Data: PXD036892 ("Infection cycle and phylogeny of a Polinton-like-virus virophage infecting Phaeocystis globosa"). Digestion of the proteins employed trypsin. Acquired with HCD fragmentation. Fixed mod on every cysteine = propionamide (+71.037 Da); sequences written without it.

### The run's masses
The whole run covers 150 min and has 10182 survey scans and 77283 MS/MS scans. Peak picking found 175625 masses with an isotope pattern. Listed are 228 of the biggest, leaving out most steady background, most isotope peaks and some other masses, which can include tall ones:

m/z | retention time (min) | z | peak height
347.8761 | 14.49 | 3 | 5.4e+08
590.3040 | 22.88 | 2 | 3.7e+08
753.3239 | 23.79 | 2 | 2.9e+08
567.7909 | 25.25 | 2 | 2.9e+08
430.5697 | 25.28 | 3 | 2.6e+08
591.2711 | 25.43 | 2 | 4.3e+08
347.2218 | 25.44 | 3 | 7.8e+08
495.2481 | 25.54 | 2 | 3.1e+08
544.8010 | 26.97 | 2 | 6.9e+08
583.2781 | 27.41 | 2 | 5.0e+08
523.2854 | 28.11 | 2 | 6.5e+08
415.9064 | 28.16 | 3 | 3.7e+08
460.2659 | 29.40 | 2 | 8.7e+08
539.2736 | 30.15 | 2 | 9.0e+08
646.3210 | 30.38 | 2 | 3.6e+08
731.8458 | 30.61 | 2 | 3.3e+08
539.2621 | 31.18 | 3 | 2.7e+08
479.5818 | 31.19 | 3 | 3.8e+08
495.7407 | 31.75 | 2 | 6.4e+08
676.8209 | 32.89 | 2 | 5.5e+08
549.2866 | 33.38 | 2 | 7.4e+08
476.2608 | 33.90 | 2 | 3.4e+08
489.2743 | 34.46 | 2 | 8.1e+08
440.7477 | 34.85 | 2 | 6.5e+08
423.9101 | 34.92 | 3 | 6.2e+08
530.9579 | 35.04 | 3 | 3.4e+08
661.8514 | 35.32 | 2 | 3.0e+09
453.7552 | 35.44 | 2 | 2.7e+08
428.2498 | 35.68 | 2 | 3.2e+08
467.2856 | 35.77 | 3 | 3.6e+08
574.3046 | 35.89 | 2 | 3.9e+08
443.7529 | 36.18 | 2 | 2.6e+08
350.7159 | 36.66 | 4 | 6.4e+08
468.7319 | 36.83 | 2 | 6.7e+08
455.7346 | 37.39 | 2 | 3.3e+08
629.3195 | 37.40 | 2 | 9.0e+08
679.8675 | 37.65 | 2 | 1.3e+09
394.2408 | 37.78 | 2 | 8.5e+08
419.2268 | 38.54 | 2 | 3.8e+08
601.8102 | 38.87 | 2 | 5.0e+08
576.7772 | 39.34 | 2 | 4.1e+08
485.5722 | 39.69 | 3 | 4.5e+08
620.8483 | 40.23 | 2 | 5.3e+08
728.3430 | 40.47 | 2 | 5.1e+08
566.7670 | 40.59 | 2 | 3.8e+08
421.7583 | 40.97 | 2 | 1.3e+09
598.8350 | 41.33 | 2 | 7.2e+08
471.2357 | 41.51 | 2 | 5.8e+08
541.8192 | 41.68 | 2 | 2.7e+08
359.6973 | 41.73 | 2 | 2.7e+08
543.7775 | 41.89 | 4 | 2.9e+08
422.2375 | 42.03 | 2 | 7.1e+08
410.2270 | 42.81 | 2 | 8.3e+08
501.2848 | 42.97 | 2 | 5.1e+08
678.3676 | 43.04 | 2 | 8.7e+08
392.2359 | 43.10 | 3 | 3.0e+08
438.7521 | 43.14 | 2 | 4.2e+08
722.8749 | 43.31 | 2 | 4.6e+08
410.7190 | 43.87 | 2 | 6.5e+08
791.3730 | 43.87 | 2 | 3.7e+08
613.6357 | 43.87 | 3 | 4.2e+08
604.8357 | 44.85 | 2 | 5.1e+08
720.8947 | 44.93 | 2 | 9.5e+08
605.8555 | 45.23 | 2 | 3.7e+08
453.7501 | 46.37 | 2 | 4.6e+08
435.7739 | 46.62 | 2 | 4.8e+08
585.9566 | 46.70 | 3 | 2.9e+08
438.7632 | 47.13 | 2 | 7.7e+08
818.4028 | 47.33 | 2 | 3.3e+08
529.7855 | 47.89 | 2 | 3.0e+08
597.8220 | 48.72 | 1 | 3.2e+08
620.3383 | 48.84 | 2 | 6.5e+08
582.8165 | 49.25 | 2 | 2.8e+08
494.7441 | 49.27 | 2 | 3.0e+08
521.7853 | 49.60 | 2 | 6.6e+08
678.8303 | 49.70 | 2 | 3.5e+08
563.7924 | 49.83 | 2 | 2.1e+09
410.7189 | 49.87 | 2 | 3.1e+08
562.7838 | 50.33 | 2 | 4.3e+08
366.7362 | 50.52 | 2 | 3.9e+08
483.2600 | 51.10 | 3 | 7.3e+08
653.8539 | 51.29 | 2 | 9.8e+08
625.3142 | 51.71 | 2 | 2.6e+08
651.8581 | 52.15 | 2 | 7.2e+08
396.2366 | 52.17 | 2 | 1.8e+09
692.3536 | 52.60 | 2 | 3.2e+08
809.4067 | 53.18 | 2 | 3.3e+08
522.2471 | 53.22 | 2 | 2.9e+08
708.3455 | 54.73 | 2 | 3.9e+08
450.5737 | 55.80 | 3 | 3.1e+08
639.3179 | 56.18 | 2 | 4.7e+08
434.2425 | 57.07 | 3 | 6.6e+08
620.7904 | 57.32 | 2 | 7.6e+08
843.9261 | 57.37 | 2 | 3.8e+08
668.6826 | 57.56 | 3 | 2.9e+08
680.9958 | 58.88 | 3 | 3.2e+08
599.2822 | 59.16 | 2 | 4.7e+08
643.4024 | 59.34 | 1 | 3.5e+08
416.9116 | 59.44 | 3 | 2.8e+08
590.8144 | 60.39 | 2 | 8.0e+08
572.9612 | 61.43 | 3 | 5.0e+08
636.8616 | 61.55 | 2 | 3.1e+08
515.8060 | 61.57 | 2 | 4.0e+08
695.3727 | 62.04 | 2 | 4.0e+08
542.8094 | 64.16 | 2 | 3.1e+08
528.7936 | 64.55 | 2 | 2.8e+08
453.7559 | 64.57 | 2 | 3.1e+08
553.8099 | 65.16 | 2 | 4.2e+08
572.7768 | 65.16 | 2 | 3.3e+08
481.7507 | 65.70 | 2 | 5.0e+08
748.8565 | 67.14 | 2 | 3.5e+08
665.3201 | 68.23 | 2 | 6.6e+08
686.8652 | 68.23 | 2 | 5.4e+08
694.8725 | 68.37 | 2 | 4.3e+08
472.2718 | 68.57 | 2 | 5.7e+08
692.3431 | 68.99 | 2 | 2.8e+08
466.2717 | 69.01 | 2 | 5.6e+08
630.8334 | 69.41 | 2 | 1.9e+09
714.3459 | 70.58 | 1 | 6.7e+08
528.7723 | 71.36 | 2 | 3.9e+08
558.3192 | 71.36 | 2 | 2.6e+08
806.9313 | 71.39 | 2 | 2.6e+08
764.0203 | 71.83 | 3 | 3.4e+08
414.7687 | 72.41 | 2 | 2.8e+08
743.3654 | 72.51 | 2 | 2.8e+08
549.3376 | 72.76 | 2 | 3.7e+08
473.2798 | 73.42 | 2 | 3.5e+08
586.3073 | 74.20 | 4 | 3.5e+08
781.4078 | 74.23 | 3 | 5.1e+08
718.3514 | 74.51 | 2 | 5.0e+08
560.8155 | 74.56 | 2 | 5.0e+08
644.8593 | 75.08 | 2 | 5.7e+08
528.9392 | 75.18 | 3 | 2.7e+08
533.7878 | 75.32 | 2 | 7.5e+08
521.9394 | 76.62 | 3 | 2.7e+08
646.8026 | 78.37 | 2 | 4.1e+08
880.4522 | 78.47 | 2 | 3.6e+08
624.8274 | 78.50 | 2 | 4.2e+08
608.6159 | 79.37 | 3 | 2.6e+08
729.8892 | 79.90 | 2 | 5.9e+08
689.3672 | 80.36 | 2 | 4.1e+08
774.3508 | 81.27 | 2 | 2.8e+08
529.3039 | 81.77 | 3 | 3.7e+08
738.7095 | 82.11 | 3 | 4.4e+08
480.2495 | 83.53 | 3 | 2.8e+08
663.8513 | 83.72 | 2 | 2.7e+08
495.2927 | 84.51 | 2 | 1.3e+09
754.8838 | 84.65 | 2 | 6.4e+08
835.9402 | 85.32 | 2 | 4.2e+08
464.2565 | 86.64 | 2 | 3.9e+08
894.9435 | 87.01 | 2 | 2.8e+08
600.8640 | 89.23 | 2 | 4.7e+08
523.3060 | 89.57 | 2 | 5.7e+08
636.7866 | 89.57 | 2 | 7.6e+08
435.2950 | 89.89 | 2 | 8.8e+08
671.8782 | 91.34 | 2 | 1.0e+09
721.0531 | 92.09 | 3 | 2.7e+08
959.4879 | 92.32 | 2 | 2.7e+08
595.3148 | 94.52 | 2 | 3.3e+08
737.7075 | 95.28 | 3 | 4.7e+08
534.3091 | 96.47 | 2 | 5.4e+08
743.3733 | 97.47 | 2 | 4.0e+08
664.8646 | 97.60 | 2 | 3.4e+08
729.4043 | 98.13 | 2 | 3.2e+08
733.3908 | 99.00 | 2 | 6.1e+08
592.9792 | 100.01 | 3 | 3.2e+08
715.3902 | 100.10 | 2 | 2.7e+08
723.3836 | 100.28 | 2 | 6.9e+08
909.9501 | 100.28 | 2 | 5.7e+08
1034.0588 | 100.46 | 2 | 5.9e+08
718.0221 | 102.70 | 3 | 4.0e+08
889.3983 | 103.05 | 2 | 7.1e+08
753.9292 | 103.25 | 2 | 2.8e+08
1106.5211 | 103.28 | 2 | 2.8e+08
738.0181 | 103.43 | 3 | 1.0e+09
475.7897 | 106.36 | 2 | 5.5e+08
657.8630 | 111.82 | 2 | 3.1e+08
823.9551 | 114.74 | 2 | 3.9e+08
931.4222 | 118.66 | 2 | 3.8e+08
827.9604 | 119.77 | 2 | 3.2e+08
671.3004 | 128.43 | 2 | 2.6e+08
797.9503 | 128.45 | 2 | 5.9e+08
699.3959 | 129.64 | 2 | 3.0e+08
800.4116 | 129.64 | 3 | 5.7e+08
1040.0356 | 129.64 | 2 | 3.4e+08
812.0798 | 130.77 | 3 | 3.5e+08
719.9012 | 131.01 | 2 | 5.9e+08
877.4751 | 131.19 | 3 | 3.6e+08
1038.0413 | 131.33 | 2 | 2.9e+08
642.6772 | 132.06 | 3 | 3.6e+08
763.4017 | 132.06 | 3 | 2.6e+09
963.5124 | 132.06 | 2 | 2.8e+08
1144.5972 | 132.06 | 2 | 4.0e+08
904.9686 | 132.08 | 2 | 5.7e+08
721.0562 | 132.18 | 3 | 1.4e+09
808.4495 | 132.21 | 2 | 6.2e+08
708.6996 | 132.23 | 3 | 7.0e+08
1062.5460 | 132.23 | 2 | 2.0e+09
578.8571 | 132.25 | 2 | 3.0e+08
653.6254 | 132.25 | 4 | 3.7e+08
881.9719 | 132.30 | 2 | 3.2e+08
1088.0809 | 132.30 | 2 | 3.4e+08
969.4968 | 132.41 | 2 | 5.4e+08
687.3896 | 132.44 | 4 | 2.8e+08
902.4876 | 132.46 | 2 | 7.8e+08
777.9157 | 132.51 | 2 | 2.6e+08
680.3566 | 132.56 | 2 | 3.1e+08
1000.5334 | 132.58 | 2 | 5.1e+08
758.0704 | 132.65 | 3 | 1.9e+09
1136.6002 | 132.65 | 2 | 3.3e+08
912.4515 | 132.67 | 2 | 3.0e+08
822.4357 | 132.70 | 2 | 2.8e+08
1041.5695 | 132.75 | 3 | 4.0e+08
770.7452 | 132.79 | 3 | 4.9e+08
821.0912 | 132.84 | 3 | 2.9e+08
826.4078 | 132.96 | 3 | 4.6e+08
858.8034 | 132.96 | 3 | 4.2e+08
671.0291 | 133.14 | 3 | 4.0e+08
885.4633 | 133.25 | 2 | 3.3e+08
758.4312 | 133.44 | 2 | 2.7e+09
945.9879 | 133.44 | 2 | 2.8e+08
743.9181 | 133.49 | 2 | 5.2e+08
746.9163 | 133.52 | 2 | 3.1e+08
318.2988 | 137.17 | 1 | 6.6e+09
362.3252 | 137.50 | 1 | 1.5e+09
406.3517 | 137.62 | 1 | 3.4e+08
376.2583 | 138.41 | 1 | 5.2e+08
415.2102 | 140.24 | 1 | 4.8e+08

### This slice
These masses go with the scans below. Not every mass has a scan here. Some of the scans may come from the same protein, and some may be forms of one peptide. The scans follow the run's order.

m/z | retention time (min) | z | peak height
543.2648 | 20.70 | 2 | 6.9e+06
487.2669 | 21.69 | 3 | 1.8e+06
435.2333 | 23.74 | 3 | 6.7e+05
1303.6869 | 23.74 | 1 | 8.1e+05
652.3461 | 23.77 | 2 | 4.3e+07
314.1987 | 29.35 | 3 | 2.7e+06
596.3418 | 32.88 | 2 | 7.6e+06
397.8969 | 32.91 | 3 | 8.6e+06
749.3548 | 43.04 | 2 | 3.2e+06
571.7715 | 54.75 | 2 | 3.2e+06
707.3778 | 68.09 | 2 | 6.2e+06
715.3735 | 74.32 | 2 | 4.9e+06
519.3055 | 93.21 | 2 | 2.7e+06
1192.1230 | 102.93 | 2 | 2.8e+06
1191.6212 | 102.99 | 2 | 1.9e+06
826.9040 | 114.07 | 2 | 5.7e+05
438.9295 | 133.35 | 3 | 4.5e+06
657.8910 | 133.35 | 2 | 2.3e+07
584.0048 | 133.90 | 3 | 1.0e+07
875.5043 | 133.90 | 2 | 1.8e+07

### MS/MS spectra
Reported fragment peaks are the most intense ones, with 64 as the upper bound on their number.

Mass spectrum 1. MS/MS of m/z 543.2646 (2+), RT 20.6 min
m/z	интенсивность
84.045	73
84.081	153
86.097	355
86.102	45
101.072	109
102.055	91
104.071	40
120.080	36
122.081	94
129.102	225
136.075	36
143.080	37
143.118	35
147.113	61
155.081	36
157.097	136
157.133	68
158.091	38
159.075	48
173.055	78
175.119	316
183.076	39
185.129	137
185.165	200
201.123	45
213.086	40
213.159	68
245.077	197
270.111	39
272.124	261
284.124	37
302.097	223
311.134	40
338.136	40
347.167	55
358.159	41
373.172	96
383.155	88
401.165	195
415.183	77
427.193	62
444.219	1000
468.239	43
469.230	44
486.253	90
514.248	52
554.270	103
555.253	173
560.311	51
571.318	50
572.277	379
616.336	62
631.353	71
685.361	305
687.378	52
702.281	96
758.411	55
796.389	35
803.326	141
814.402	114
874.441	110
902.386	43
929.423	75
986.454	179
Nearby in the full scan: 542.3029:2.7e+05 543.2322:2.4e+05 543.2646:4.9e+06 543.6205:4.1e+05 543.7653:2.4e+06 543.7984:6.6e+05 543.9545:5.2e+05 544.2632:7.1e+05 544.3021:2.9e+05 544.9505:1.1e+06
Identified fragments:
175.12 y1
347.17 y3
444.22 y4
572.28 y5
685.36 y6
814.40 y7
929.42 y8
986.45 y9
157.10 b2
272.12 b3
401.17 b4
514.25 b5
796.39 b8
158.09 y1-NH3
427.19 y4-NH3
554.27 y5-H2O
555.25 y5-NH3
383.16 b4-H2O
129.10 a2
373.17 a4
486.25 a5
155.08 PG internal
173.06 GD internal
245.08 DE internal
302.10 GDE internal
358.16 DEI internal
415.18 GDEI internal
84.05 immonium E-H2O
86.10 immonium L/I
101.07 immonium Q
102.06 immonium E
Candidate sequences:
1. VGDEIQPGDR (confidence 99%)
From: Lipoyl-binding domain-containing protein (PANT1444_LOCUS20087, A0A7S0I3C8, Phaeocystis antarctica)

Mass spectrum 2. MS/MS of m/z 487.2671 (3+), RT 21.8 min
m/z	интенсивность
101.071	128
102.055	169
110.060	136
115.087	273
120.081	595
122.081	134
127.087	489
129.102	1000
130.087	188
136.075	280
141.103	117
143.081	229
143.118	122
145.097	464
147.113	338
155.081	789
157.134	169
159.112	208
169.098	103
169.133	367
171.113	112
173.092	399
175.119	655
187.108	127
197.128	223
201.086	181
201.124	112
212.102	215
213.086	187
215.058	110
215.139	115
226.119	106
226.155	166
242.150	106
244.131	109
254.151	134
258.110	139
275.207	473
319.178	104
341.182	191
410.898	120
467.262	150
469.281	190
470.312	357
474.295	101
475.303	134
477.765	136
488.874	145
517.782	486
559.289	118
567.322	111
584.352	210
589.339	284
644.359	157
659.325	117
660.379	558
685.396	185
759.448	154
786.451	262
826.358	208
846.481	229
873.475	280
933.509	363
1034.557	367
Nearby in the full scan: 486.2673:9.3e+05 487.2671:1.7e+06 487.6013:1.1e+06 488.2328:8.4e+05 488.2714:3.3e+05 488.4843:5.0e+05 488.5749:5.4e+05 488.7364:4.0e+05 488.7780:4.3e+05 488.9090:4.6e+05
Identified fragments:
175.12 y1
475.30 y4
589.34 y5
660.38 y6
759.45 y7
846.48 y8
933.51 y9
467.26 y9²⁺
1034.56 y10
517.78 y10²⁺
567.32 y11²⁺
410.90 y12³⁺
644.36 y13²⁺
173.09 b2
155.08 b2-H2O
212.10 b3-H2O
145.10 a2
254.15 GPV internal
Candidate sequences:
1. ATGPVTSSVANTAKR (confidence 99%)
From: Sugar phosphate transporter domain-containing protein (PANT1444_LOCUS5391, A0A7S0HHM2, Phaeocystis antarctica)

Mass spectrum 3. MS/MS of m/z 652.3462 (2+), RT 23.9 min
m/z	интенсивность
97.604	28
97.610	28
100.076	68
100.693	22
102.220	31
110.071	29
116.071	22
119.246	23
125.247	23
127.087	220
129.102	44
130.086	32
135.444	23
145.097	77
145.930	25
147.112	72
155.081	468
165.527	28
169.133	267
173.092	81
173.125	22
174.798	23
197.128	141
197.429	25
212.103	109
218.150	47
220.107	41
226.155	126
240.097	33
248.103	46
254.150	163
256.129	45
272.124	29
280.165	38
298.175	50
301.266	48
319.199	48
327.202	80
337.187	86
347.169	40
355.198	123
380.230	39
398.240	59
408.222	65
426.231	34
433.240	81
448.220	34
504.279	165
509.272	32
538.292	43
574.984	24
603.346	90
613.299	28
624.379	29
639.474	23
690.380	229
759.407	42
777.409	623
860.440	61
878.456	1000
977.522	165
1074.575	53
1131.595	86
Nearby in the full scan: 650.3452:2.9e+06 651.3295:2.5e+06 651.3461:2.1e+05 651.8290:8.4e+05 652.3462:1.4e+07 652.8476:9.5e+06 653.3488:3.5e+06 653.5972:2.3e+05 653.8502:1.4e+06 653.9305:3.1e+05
Relative to scan 2, this peptide measures about 156.10 Da lighter. Shared peaks include scan 2's b2. Moved by the same mass: scan 2's y4 to 319.20 (y3 here), y5 to 433.24 (y4 here), y6 to 504.28 (y5 here), y7 to 603.35 (y6 here), y8 to 690.38 (y7 here).
Identified fragments:
147.11 y1
218.15 y2
319.20 y3
433.24 y4
504.28 y5
603.35 y6
690.38 y7
777.41 y8
878.46 y9
977.52 y10
1074.58 y11
1131.60 y12
173.09 b2
426.23 b5
129.10 y1-H2O
130.09 y1-NH3
759.41 y8-H2O
860.44 y9-H2O
155.08 b2-H2O
212.10 b3-H2O
408.22 b5-H2O
509.27 b6-H2O
145.10 a2
398.24 a5
169.13 PV-CO internal
197.13 PV internal
254.15 GPV internal
256.13 TGP internal
280.17 PVT-H2O internal
298.18 PVT internal
355.20 TGPV internal
Candidate sequences:
1. ATGPVTSSVANTAK (confidence 99%)
From: Sugar phosphate transporter domain-containing protein (PANT1444_LOCUS5391, A0A7S0HHM2, Phaeocystis antarctica)

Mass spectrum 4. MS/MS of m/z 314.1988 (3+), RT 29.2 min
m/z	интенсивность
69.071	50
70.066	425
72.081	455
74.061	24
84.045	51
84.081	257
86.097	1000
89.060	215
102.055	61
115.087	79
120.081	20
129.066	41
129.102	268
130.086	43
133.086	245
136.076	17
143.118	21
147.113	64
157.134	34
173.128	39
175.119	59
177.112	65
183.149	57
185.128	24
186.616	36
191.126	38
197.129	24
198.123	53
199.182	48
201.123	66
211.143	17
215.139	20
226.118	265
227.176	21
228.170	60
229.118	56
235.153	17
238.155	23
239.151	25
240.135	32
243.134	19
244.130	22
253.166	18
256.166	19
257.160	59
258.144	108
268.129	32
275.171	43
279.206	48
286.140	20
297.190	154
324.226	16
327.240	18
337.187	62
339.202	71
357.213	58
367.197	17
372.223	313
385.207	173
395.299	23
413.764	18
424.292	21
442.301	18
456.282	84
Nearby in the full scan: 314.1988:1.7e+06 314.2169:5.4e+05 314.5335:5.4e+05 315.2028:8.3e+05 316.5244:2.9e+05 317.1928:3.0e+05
Identified fragments:
147.11 y1
74.06 y1²⁺
275.17 y2
372.22 y3
186.62 y3²⁺
357.21 y6²⁺
228.17 b2
327.24 b3
456.28 b4
129.10 y1-H2O
130.09 y1-NH3
257.16 y2-H2O
258.14 y2-NH3
211.14 b2-NH3
198.12 PQ-CO internal
201.12 VE-CO internal
215.14 EI-CO internal
226.12 PQ internal
229.12 VE internal
243.13 EI internal
339.20 IPQ internal
70.07 immonium P
72.08 immonium V
84.05 immonium E-H2O
84.08 immonium K-NH3
86.10 immonium L/I
102.06 immonium E
Candidate sequences:
1. VKVEIPQK (confidence 99%)
From: Uncharacterized protein (PANT1444_LOCUS21585, A0A7S0NGF3, Phaeocystis antarctica)

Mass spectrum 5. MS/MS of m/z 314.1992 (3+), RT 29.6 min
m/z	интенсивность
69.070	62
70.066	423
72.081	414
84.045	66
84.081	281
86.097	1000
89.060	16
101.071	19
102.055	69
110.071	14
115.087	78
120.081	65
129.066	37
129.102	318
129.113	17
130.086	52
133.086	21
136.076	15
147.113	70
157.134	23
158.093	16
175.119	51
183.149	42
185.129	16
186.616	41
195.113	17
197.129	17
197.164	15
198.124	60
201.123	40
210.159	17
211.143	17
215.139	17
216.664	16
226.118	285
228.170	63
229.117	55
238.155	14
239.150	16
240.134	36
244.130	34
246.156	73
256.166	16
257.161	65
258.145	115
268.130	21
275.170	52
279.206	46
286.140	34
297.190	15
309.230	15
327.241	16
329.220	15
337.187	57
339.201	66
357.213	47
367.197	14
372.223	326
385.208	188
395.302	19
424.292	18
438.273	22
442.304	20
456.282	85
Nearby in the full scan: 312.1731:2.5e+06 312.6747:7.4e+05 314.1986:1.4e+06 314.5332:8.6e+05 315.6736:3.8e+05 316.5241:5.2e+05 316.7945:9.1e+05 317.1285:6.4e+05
Same precursor as scan 4 and at about the same time. The peaks in common include scan 4's b2, b3, b4, y1, y2, y3, y3²⁺ and y6²⁺.
Identified fragments:
147.11 y1
275.17 y2
372.22 y3
186.62 y3²⁺
357.21 y6²⁺
228.17 b2
327.24 b3
456.28 b4
129.10 y1-H2O
130.09 y1-NH3
257.16 y2-H2O
258.15 y2-NH3
210.16 b2-H2O
211.14 b2-NH3
309.23 b3-H2O
438.27 b4-H2O
198.12 PQ-CO internal
201.12 VE-CO internal
226.12 PQ internal
229.12 VE internal
339.20 IPQ internal
70.07 immonium P
72.08 immonium V
84.05 immonium E-H2O
84.08 immonium K-NH3
86.10 immonium L/I
101.07 immonium Q
102.06 immonium E
Candidate sequences:
1. VKVEIPQK (confidence 99%)
From: Uncharacterized protein (PANT1444_LOCUS21585, A0A7S0NGF3, Phaeocystis antarctica)

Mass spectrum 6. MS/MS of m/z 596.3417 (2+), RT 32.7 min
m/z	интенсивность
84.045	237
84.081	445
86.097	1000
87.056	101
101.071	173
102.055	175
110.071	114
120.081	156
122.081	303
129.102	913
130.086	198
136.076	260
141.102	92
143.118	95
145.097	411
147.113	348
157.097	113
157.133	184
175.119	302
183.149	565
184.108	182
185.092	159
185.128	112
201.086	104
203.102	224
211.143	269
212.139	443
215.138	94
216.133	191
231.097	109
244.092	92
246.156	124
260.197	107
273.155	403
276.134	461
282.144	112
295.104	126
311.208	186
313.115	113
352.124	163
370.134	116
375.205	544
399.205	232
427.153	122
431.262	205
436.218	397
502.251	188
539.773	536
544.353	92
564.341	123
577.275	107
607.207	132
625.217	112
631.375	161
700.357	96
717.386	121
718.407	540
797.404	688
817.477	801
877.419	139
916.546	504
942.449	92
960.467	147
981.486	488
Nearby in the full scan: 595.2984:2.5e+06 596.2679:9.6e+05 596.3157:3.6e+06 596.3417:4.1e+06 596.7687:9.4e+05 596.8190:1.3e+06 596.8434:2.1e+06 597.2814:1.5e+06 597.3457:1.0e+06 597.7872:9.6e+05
Identified fragments:
147.11 y1
260.20 y2
431.26 y4
631.38 y6
718.41 y7
817.48 y8
916.55 y9
276.13 b2
375.21 b3
129.10 y1-H2O
130.09 y1-NH3
212.14 b2-CH4SO
311.21 b3-CH4SO
564.34 p-CH4SO²⁺
84.08 immonium K-NH3
86.10 immonium L/I
87.06 immonium N
Candidate sequences:
1. M[+15.9949]KVVSSIGNLK (confidence 99%)
From: Ribosomal protein (rpl36, G9FI78, Phaeocystis antarctica)

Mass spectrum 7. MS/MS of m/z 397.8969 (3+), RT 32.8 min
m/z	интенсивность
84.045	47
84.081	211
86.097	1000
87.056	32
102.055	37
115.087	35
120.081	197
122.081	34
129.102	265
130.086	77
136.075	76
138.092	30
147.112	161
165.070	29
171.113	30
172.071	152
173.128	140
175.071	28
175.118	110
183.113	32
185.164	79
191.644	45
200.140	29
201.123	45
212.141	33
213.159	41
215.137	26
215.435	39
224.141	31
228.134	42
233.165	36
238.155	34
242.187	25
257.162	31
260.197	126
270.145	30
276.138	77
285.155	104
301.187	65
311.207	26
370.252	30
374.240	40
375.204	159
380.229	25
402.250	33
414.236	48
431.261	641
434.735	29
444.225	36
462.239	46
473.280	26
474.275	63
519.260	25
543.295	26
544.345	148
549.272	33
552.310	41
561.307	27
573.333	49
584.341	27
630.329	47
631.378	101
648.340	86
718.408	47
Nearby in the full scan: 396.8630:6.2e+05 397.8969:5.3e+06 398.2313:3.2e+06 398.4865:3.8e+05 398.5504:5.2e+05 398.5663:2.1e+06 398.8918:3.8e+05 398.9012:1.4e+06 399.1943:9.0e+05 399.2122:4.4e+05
The same neutral mass as scan 6, at another charge and at about the same time. Recurring here: that scan's b2, b3, y1, y2, y4, y6 and y7.
Identified fragments:
147.11 y1
260.20 y2
374.24 y3
431.26 y4
544.35 y5
631.38 y6
718.41 y7
276.14 b2
375.20 b3
474.28 b4
561.31 b5
648.34 b6
129.10 y1-H2O
130.09 y1-NH3
242.19 y2-H2O
414.24 y4-NH3
212.14 b2-CH4SO
311.21 b3-CH4SO
543.30 b5-H2O
584.34 b6-CH4SO
630.33 b6-H2O
171.11 IG internal
172.07 GN internal
173.13 SI-CO internal
175.07 SS internal
183.11 SI-H2O internal
200.14 NL-CO internal
201.12 SI internal
228.13 NL internal
285.16 IGN internal
84.08 immonium K-NH3
86.10 immonium L/I
87.06 immonium N
Candidate sequences:
1. M[+15.9949]KVVSSIGNLK (confidence 99%)
From: Ribosomal protein (rpl36, G9FI78, Phaeocystis antarctica)

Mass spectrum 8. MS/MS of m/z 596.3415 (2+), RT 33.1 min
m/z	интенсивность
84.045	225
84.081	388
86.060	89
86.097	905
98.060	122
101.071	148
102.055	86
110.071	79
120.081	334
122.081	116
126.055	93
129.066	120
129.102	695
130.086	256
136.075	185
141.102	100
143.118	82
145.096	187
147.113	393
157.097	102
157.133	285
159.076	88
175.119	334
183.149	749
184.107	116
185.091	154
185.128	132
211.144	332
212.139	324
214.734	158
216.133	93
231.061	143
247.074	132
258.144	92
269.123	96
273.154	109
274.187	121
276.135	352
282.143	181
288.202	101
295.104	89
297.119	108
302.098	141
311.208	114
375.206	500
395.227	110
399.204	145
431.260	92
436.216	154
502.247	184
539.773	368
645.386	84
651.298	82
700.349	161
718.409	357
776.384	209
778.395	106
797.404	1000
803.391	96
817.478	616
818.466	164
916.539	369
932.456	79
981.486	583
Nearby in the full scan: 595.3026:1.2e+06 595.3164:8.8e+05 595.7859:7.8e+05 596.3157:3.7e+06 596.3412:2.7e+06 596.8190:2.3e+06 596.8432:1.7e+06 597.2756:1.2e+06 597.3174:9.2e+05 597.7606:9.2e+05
Same precursor as scan 6 and at about the same time. Shared peaks include that scan's b2, b3, y1, y4, y7, y8 and y9.
Identified fragments:
147.11 y1
431.26 y4
718.41 y7
817.48 y8
916.54 y9
276.14 b2
375.21 b3
129.10 y1-H2O
130.09 y1-NH3
212.14 b2-CH4SO
311.21 b3-CH4SO
258.14 SIG internal
84.08 immonium K-NH3
86.10 immonium L/I
Candidate sequences:
1. M[+15.9949]KVVSSIGNLK (confidence 99%)
From: Ribosomal protein (rpl36, G9FI78, Phaeocystis antarctica)

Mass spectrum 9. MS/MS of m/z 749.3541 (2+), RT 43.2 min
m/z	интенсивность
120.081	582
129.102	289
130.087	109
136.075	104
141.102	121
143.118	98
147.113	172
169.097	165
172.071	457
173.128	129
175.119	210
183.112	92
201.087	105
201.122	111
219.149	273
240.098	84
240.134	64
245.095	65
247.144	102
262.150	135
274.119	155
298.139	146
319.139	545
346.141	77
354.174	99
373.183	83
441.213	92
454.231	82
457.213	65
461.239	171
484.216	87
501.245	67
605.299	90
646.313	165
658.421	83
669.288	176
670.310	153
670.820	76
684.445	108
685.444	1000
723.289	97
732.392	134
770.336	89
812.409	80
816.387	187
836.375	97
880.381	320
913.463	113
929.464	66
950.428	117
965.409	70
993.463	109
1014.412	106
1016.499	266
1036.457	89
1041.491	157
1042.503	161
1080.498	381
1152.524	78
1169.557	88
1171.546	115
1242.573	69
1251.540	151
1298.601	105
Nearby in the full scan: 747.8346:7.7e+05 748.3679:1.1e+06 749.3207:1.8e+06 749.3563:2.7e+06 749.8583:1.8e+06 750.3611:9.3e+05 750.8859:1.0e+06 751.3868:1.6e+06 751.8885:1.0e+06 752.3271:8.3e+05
Identified fragments:
147.11 y1
461.24 y4
646.31 y6
880.38 y8
993.46 y9
1080.50 y10
172.07 b2
319.14 b3
129.10 y1-H2O
130.09 y1-NH3
816.39 y8-CH4SO
929.46 y9-CH4SO
1016.50 y10-CH4SO
120.08 immonium F
Candidate sequences:
1. GNFVSISM[+15.9949]GQGQEK (confidence 99%)
From: Dynein heavy chain region D6 P-loop domain-containing protein (PANT1444_LOCUS7282, A0A7S0EFD9, Phaeocystis antarctica)

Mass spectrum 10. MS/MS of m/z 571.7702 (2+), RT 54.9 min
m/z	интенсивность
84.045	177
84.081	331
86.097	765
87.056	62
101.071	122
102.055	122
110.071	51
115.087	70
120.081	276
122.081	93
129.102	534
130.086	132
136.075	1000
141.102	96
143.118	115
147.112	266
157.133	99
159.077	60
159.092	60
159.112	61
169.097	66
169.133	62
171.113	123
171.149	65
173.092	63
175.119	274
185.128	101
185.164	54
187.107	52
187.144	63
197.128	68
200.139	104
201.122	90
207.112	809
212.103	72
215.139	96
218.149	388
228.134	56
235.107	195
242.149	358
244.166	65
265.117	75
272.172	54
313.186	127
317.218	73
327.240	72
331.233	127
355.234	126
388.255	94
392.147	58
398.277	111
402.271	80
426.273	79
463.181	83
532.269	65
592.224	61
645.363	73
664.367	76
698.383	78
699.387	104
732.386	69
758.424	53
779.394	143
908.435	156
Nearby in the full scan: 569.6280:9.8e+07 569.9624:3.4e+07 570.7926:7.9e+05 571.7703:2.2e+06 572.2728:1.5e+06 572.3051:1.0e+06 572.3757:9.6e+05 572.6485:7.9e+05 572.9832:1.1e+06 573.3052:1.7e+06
Identified fragments:
147.11 y1
218.15 y2
317.22 y3
388.26 y4
664.37 y6
779.39 y7
908.44 y8
235.11 b2
129.10 y1-H2O
130.09 y1-NH3
200.14 y2-H2O
201.12 y2-NH3
207.11 a2
242.15 AVA internal
392.15 EDF internal
463.18 DFEA internal
84.05 immonium E-H2O
84.08 immonium K-NH3
102.06 immonium E
120.08 immonium F
136.08 immonium Y
Candidate sequences:
1. AYEDFEAVAK (confidence 95%)
From: Prolyl endopeptidase (PANT1444_LOCUS8009, A0A7S0EFD1, Phaeocystis antarctica)

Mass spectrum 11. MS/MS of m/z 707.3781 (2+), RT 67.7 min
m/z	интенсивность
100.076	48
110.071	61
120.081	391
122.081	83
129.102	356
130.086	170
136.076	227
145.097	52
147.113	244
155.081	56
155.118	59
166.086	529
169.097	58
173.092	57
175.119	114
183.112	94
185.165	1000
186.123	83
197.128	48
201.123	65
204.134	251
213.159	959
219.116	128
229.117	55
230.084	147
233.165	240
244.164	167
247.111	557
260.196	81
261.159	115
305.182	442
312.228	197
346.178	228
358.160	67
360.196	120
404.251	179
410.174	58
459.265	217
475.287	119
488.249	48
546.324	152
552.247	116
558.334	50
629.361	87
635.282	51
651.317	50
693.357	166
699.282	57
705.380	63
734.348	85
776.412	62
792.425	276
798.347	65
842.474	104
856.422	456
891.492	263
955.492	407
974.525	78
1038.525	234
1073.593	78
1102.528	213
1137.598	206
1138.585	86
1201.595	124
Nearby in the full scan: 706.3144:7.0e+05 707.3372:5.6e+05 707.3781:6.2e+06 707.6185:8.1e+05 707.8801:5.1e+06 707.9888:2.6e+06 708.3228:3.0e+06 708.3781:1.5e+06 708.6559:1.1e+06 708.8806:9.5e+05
Identified fragments:
147.11 y1
204.13 y2
305.18 y3
404.25 y4
475.29 y5
546.32 y6
693.36 y7
856.42 y8
955.49 y9
1102.53 y10
1201.60 y11
213.16 b2
312.23 b3
459.27 b4
558.33 b5
129.10 y1-H2O
130.09 y1-NH3
186.12 y2-H2O
629.36 y7-CH4SO
792.43 y8-CH4SO
891.49 y9-CH4SO
1038.53 y10-CH4SO
1137.60 y11-CH4SO
185.17 a2
183.11 VT-H2O internal
201.12 VT internal
219.12 VM[+15.9949]-CO internal
247.11 VM[+15.9949] internal
346.18 VM[+15.9949]V internal
360.20 IVM[+15.9949] internal
410.17 M[+15.9949]VY internal
136.08 immonium Y
Candidate sequences:
1. VIVM[+15.9949]VYM[+15.9949]AAVTGK (confidence 99%)
From: Sugar phosphate transporter domain-containing protein (PANT1444_LOCUS5391, A0A7S0HHM2, Phaeocystis antarctica)

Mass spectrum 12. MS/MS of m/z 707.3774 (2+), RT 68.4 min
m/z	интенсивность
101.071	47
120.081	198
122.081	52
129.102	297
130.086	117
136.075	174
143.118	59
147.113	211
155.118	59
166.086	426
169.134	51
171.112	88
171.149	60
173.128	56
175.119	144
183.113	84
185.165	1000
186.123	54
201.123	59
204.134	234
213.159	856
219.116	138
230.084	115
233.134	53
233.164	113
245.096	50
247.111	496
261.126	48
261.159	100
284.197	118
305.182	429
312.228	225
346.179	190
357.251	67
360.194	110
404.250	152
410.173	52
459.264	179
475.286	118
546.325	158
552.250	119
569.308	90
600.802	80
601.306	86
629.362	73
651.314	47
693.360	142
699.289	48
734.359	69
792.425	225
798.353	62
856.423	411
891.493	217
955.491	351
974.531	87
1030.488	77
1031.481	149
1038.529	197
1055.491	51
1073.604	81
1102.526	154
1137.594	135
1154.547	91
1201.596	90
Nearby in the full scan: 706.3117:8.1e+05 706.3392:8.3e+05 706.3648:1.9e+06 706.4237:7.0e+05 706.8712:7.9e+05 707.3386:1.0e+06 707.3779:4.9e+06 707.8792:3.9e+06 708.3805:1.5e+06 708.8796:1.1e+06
The same precursor as scan 11. Shared peaks include that scan's y4, y5, y6, y7, y8, y9, y10 and y11.
Identified fragments:
147.11 y1
204.13 y2
305.18 y3
404.25 y4
475.29 y5
546.33 y6
693.36 y7
856.42 y8
955.49 y9
1102.53 y10
1201.60 y11
601.31 y11²⁺
213.16 b2
312.23 b3
459.26 b4
129.10 y1-H2O
130.09 y1-NH3
186.12 y2-H2O
629.36 y7-CH4SO
792.43 y8-CH4SO
891.49 y9-CH4SO
1038.53 y10-CH4SO
1137.59 y11-CH4SO
185.17 a2
143.12 AV-CO internal
171.11 AV internal
173.13 VT-CO internal
183.11 VT-H2O internal
201.12 VT internal
219.12 VM[+15.9949]-CO internal
247.11 VM[+15.9949] internal
346.18 VM[+15.9949]V internal
360.19 IVM[+15.9949] internal
410.17 M[+15.9949]VY internal
136.08 immonium Y
Candidate sequences:
1. VIVM[+15.9949]VYM[+15.9949]AAVTGK (confidence 99%)
From: Sugar phosphate transporter domain-containing protein (PANT1444_LOCUS5391, A0A7S0HHM2, Phaeocystis antarctica)

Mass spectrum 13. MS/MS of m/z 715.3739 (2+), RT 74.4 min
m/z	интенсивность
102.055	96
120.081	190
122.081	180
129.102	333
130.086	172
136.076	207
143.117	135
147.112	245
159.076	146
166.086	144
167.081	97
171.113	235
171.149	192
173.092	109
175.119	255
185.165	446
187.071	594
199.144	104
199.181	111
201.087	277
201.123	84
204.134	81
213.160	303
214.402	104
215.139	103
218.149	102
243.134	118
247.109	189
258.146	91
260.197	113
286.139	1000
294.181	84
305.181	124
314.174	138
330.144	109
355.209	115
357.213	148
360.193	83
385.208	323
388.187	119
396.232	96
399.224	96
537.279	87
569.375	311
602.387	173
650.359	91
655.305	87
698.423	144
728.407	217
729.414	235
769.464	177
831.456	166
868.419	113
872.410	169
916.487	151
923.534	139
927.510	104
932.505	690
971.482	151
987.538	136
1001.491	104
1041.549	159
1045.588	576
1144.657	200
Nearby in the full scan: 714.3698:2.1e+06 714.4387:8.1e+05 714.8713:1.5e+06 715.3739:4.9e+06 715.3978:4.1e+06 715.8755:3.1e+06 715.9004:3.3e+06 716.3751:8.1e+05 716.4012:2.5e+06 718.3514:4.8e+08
Against scan 11, the neutral mass is about 15.99 Da heavier. The peaks in common include scan 11's b2, y1, y2 and y3. Moved by the same mass: scan 11's y8 to 872.41, y9 to 971.48.
Identified fragments:
147.11 y1
204.13 y2
305.18 y3
872.41 y8
971.48 y9
213.16 b2
129.10 y1-H2O
130.09 y1-NH3
185.17 a2
136.08 immonium Y
Candidate sequences:
1. VIVM[+15.9949]VYM[+31.9898]AAVTGK (confidence 70%)
From: Sugar phosphate transporter domain-containing protein (PANT1444_LOCUS5391, A0A7S0HHM2, Phaeocystis antarctica), if the peptide is right

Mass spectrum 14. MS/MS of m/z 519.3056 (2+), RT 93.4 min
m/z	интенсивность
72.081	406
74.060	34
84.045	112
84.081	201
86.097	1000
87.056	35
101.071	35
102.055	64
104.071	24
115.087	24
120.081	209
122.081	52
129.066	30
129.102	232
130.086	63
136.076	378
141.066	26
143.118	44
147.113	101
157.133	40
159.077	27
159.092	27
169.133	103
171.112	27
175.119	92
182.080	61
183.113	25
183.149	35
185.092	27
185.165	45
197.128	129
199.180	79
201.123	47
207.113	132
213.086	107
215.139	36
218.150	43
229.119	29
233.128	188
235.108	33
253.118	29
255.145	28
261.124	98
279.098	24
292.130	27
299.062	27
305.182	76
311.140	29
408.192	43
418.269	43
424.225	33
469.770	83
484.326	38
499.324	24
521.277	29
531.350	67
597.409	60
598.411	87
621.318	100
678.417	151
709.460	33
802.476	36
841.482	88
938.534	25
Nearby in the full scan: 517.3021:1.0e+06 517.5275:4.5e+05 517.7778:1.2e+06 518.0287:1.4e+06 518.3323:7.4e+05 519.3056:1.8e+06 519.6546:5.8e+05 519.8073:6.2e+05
Identified fragments:
147.11 y1
218.15 y2
305.18 y3
418.27 y4
531.35 y5
678.42 y6
841.48 y7
938.53 y8
469.77 y8²⁺
197.13 b2
129.10 y1-H2O
130.09 y1-NH3
201.12 y2-NH3
169.13 a2
141.07 SA-H2O internal
159.08 SA internal
233.13 PY-CO internal
261.12 PY internal
311.14 YF internal
408.19 PYF internal
424.23 YFL internal
521.28 PYFL internal
72.08 immonium V
84.08 immonium K-NH3
86.10 immonium L/I
120.08 immonium F
136.08 immonium Y
Candidate sequences:
1. VPYFLISAK (confidence 99%)
From: Uncharacterized protein (PANT1444_LOCUS8017, A0A7S0HL01, Phaeocystis antarctica)

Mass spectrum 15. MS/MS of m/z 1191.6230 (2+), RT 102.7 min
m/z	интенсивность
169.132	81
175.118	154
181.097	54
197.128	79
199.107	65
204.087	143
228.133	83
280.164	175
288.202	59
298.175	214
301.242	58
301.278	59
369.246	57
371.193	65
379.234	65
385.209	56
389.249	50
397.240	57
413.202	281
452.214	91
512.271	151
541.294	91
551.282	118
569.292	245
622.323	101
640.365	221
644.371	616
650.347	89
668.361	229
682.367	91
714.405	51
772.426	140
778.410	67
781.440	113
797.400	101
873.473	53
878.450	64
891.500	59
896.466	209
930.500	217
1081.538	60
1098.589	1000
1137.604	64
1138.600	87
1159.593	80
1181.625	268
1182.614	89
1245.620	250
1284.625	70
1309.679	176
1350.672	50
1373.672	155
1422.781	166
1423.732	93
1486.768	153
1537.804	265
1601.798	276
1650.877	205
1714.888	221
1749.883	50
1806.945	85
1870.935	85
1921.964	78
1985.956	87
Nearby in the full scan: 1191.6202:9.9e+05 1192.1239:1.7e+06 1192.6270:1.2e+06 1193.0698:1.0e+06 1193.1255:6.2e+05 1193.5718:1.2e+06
Identified fragments:
175.12 y1
288.20 y2
389.25 y3
644.37 y6
772.43 y7
873.47 y8
930.50 y9
1098.59 y11
1245.62 y12
1373.67 y13
1486.77 y14
1601.80 y15
1714.89 y16
1870.94 y18
1985.96 y19
197.13 b2
298.18 b3
397.24 b4
512.27 b5
569.29 b6
668.36 b7
781.44 b8
896.47 b9
1137.60 b11
541.29 y11-NH3²⁺
1181.63 y12-CH4SO
1309.68 y13-CH4SO
1650.88 y16-CH4SO
280.16 b3-H2O
379.23 b4-H2O
551.28 b6-H2O
650.35 b7-H2O
878.45 b9-H2O
169.13 a2
369.25 a4
640.37 a7
1182.61 p-H2O²⁺
181.10 PT-H2O internal
199.11 PT internal
371.19 VDGV internal
385.21 DGVI internal
413.20 PTVD internal
1138.60 b11 13C
Candidate sequences:
1. VPTVDGVIDLQM[+15.9949]PAGTQPGTTLR (confidence 99%)
From: Uncharacterized protein (PANT1444_LOCUS21585, A0A7S0NGF3, Phaeocystis antarctica)

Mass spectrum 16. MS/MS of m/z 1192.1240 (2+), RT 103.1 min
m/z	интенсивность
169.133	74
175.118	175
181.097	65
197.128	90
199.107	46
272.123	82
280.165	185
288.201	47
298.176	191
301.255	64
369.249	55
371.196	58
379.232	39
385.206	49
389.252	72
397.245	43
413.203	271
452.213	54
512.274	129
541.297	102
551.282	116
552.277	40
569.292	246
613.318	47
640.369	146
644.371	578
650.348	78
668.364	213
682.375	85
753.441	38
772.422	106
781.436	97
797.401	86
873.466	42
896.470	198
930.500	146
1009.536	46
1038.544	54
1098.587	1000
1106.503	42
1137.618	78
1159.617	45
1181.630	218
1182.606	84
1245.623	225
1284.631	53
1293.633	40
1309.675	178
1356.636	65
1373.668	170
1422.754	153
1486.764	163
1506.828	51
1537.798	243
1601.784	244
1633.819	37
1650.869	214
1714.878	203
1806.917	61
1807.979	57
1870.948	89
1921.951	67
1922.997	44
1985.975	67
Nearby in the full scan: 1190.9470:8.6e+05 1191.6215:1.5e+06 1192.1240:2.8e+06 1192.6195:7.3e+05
Identified fragments:
175.12 y1
288.20 y2
389.25 y3
644.37 y6
772.42 y7
873.47 y8
930.50 y9
1098.59 y11
1245.62 y12
1373.67 y13
1486.76 y14
1601.78 y15
1714.88 y16
1870.95 y18
1985.98 y19
197.13 b2
298.18 b3
397.25 b4
512.27 b5
569.29 b6
668.36 b7
781.44 b8
896.47 b9
1009.54 b10
1137.62 b11
1284.63 b12
1181.63 y12-CH4SO
1309.68 y13-CH4SO
1356.64 y13-NH3
1537.80 y15-CH4SO
1650.87 y16-CH4SO
280.17 b3-H2O
379.23 b4-H2O
551.28 b6-H2O
650.35 b7-H2O
169.13 a2
369.25 a4
541.30 a6
640.37 a7
1159.62 p-CH4SO²⁺
1182.61 p-H2O²⁺
181.10 PT-H2O internal
199.11 PT internal
272.12 VDG internal
385.21 DGVI internal
413.20 PTVD internal
552.28 PAGTQP internal
Candidate sequences:
1. VPTVDGVIDLQM[+15.9949]PAGTQPGTTLR as its M+1 isotope (confidence 99%)
From: Uncharacterized protein (PANT1444_LOCUS21585, A0A7S0NGF3, Phaeocystis antarctica)

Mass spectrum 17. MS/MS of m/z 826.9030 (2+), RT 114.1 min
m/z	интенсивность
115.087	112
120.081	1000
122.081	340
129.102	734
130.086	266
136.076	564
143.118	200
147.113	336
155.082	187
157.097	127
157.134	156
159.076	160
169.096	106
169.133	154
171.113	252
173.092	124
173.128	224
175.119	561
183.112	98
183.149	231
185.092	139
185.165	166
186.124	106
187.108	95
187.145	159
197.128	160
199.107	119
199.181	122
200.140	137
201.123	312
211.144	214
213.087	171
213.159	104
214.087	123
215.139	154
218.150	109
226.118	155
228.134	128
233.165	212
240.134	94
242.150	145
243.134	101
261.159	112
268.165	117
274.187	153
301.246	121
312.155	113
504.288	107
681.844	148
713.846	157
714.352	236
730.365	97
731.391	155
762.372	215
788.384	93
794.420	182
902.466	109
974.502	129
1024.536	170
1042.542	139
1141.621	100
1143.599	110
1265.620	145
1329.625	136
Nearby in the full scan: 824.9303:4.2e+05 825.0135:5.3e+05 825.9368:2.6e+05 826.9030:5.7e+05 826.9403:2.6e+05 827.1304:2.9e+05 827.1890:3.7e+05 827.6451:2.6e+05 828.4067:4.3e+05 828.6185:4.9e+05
Identified fragments: none
Candidate sequences: no confident match

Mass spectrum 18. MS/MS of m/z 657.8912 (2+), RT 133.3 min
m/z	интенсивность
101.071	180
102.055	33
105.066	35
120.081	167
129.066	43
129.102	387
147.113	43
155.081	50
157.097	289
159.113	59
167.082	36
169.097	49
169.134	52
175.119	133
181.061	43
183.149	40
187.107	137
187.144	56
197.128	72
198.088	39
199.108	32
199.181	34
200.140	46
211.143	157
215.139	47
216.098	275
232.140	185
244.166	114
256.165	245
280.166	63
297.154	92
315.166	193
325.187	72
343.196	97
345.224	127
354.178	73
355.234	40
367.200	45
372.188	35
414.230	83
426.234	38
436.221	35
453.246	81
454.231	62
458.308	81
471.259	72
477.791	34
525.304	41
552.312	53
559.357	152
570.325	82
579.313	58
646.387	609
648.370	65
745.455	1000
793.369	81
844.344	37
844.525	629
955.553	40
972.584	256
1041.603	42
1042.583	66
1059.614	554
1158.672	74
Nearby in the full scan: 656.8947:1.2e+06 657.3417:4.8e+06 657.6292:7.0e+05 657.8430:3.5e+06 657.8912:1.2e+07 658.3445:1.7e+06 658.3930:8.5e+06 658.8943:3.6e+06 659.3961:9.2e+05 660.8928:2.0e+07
Identified fragments:
175.12 y1
232.14 y2
345.22 y3
458.31 y4
559.36 y5
646.39 y6
745.46 y7
844.53 y8
972.58 y9
1059.61 y10
1158.67 y11
157.10 b2
256.17 b3
343.20 b4
471.26 b5
570.33 b6
955.55 y9-NH3
477.79 y9-H2O²⁺
1041.60 y10-H2O
1042.58 y10-NH3
325.19 b4-H2O
453.25 b5-H2O
454.23 b5-NH3
552.31 b6-H2O
129.10 a2
159.11 VS-CO internal
169.10 VS-H2O internal
187.11 VS internal
187.14 TI-CO internal
197.13 TI-H2O internal
198.09 SQ-H2O internal
215.14 TI internal
216.10 SQ internal
297.15 VSQ-H2O internal
315.17 VSQ internal
101.07 immonium Q
Candidate sequences:
1. GVVSQVVSTILGR (confidence 99%)
From: Uncharacterized protein (PANT1444_LOCUS21585, A0A7S0NGF3, Phaeocystis antarctica)

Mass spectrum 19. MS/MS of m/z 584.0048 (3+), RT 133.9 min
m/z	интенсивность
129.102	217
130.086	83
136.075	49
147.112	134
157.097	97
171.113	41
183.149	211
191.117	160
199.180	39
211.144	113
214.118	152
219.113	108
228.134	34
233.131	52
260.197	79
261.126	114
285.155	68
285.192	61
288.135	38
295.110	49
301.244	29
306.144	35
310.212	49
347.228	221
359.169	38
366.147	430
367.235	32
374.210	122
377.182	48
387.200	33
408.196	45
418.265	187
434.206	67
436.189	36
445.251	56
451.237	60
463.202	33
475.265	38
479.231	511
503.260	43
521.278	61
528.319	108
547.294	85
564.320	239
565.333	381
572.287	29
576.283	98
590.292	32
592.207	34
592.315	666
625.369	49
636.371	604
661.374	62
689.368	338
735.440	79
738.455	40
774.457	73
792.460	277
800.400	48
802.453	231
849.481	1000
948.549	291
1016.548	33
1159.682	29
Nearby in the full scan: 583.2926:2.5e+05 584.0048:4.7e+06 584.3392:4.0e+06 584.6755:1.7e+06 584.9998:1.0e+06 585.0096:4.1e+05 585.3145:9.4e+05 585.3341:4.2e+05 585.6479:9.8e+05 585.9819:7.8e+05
Identified fragments:
147.11 y1
260.20 y2
347.23 y3
418.27 y4
565.33 y5
636.37 y6
735.44 y7
792.46 y8
849.48 y9
948.55 y10
219.11 b2
366.15 b3
479.23 b4
592.32 b5
689.37 b6
802.45 b7
129.10 y1-H2O
130.09 y1-NH3
774.46 y8-H2O
528.32 b5-CH4SO
625.37 b6-CH4SO
738.46 b7-CH4SO
191.12 a2
451.24 a4
564.32 a5
661.37 a6
157.10 VG internal
171.11 VA internal
183.15 LP-CO internal
211.14 LP internal
214.12 VGG internal
228.13 GVA internal
233.13 M[+15.9949]L-CO internal
261.13 M[+15.9949]L internal
285.16 GGVA internal
288.14 FAS-H2O internal
295.11 FM[+15.9949] internal
306.14 FAS internal
310.21 PIV internal
367.24 PIVG internal
374.21 M[+15.9949]LL internal
377.18 AFAS internal
408.20 FM[+15.9949]L internal
521.28 FM[+15.9949]LL internal
Candidate sequences:
1. AFM[+15.9949]LLPIVGGVAFASLK (confidence 99%)
From: Sugar phosphate transporter domain-containing protein (PANT1444_LOCUS5391, A0A7S0HHM2, Phaeocystis antarctica)

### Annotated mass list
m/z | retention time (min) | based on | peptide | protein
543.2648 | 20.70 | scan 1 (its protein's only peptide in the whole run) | VGDEIQPGDR | Lipoyl-binding domain-containing protein (A0A7S0I3C8) (rests on one peptide)
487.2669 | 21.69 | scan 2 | ATGPVTSSVANTAKR | Sugar phosphate transporter domain-containing protein (A0A7S0HHM2)
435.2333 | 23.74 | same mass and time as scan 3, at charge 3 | ATGPVTSSVANTAK | Sugar phosphate transporter domain-containing protein (A0A7S0HHM2)
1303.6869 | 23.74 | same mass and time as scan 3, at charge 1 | ATGPVTSSVANTAK | Sugar phosphate transporter domain-containing protein (A0A7S0HHM2)
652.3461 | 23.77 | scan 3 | ATGPVTSSVANTAK | Sugar phosphate transporter domain-containing protein (A0A7S0HHM2)
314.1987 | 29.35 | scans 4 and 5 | VKVEIPQK | Uncharacterized protein (A0A7S0NGF3)
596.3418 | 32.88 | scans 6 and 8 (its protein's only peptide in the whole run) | M[+15.9949]KVVSSIGNLK | rpl36 (rests on one peptide)
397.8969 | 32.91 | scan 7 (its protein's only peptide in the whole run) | M[+15.9949]KVVSSIGNLK | rpl36 (rests on one peptide)
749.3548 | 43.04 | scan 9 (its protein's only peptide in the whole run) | GNFVSISM[+15.9949]GQGQEK | Dynein heavy chain region D6 P-loop domain-containing protein (A0A7S0EFD9) (rests on one peptide)
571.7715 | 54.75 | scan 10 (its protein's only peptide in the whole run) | AYEDFEAVAK | Prolyl endopeptidase (A0A7S0EFD1) (rests on one peptide)
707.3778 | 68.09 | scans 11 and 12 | VIVM[+15.9949]VYM[+15.9949]AAVTGK | Sugar phosphate transporter domain-containing protein (A0A7S0HHM2)
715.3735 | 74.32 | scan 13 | VIVM[+15.9949]VYM[+31.9898]AAVTGK (uncertain) | Sugar phosphate transporter domain-containing protein (A0A7S0HHM2), if the peptide is right
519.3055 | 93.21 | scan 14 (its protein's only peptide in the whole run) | VPYFLISAK | Uncharacterized protein (A0A7S0HL01) (rests on one peptide)
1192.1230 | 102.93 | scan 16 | VPTVDGVIDLQM[+15.9949]PAGTQPGTTLR as its M+1 isotope | Uncharacterized protein (A0A7S0NGF3)
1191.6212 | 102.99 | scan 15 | VPTVDGVIDLQM[+15.9949]PAGTQPGTTLR | Uncharacterized protein (A0A7S0NGF3)
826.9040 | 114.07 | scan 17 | unlabelled | -
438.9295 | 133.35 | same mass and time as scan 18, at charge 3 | GVVSQVVSTILGR | Uncharacterized protein (A0A7S0NGF3)
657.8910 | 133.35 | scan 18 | GVVSQVVSTILGR | Uncharacterized protein (A0A7S0NGF3)
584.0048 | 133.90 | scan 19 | AFM[+15.9949]LLPIVGGVAFASLK | Sugar phosphate transporter domain-containing protein (A0A7S0HHM2)
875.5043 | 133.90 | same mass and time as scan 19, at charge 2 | AFM[+15.9949]LLPIVGGVAFASLK | Sugar phosphate transporter domain-containing protein (A0A7S0HHM2)

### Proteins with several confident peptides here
- Scans 2, 3, 11, 12 and 19: 4 peptides of Sugar phosphate transporter domain-containing protein (PANT1444_LOCUS5391, A0A7S0HHM2, Phaeocystis antarctica). These scans cover residues 161-177 and 290-317 of its 331 residues. Scan 13 may belong here too.
- Scans 4, 5, 15, 16 and 18: 3 peptides of Uncharacterized protein (PANT1444_LOCUS21585, A0A7S0NGF3, Phaeocystis antarctica). These scans cover residues 215-227, 333-355 and 377-384 of its 401 residues.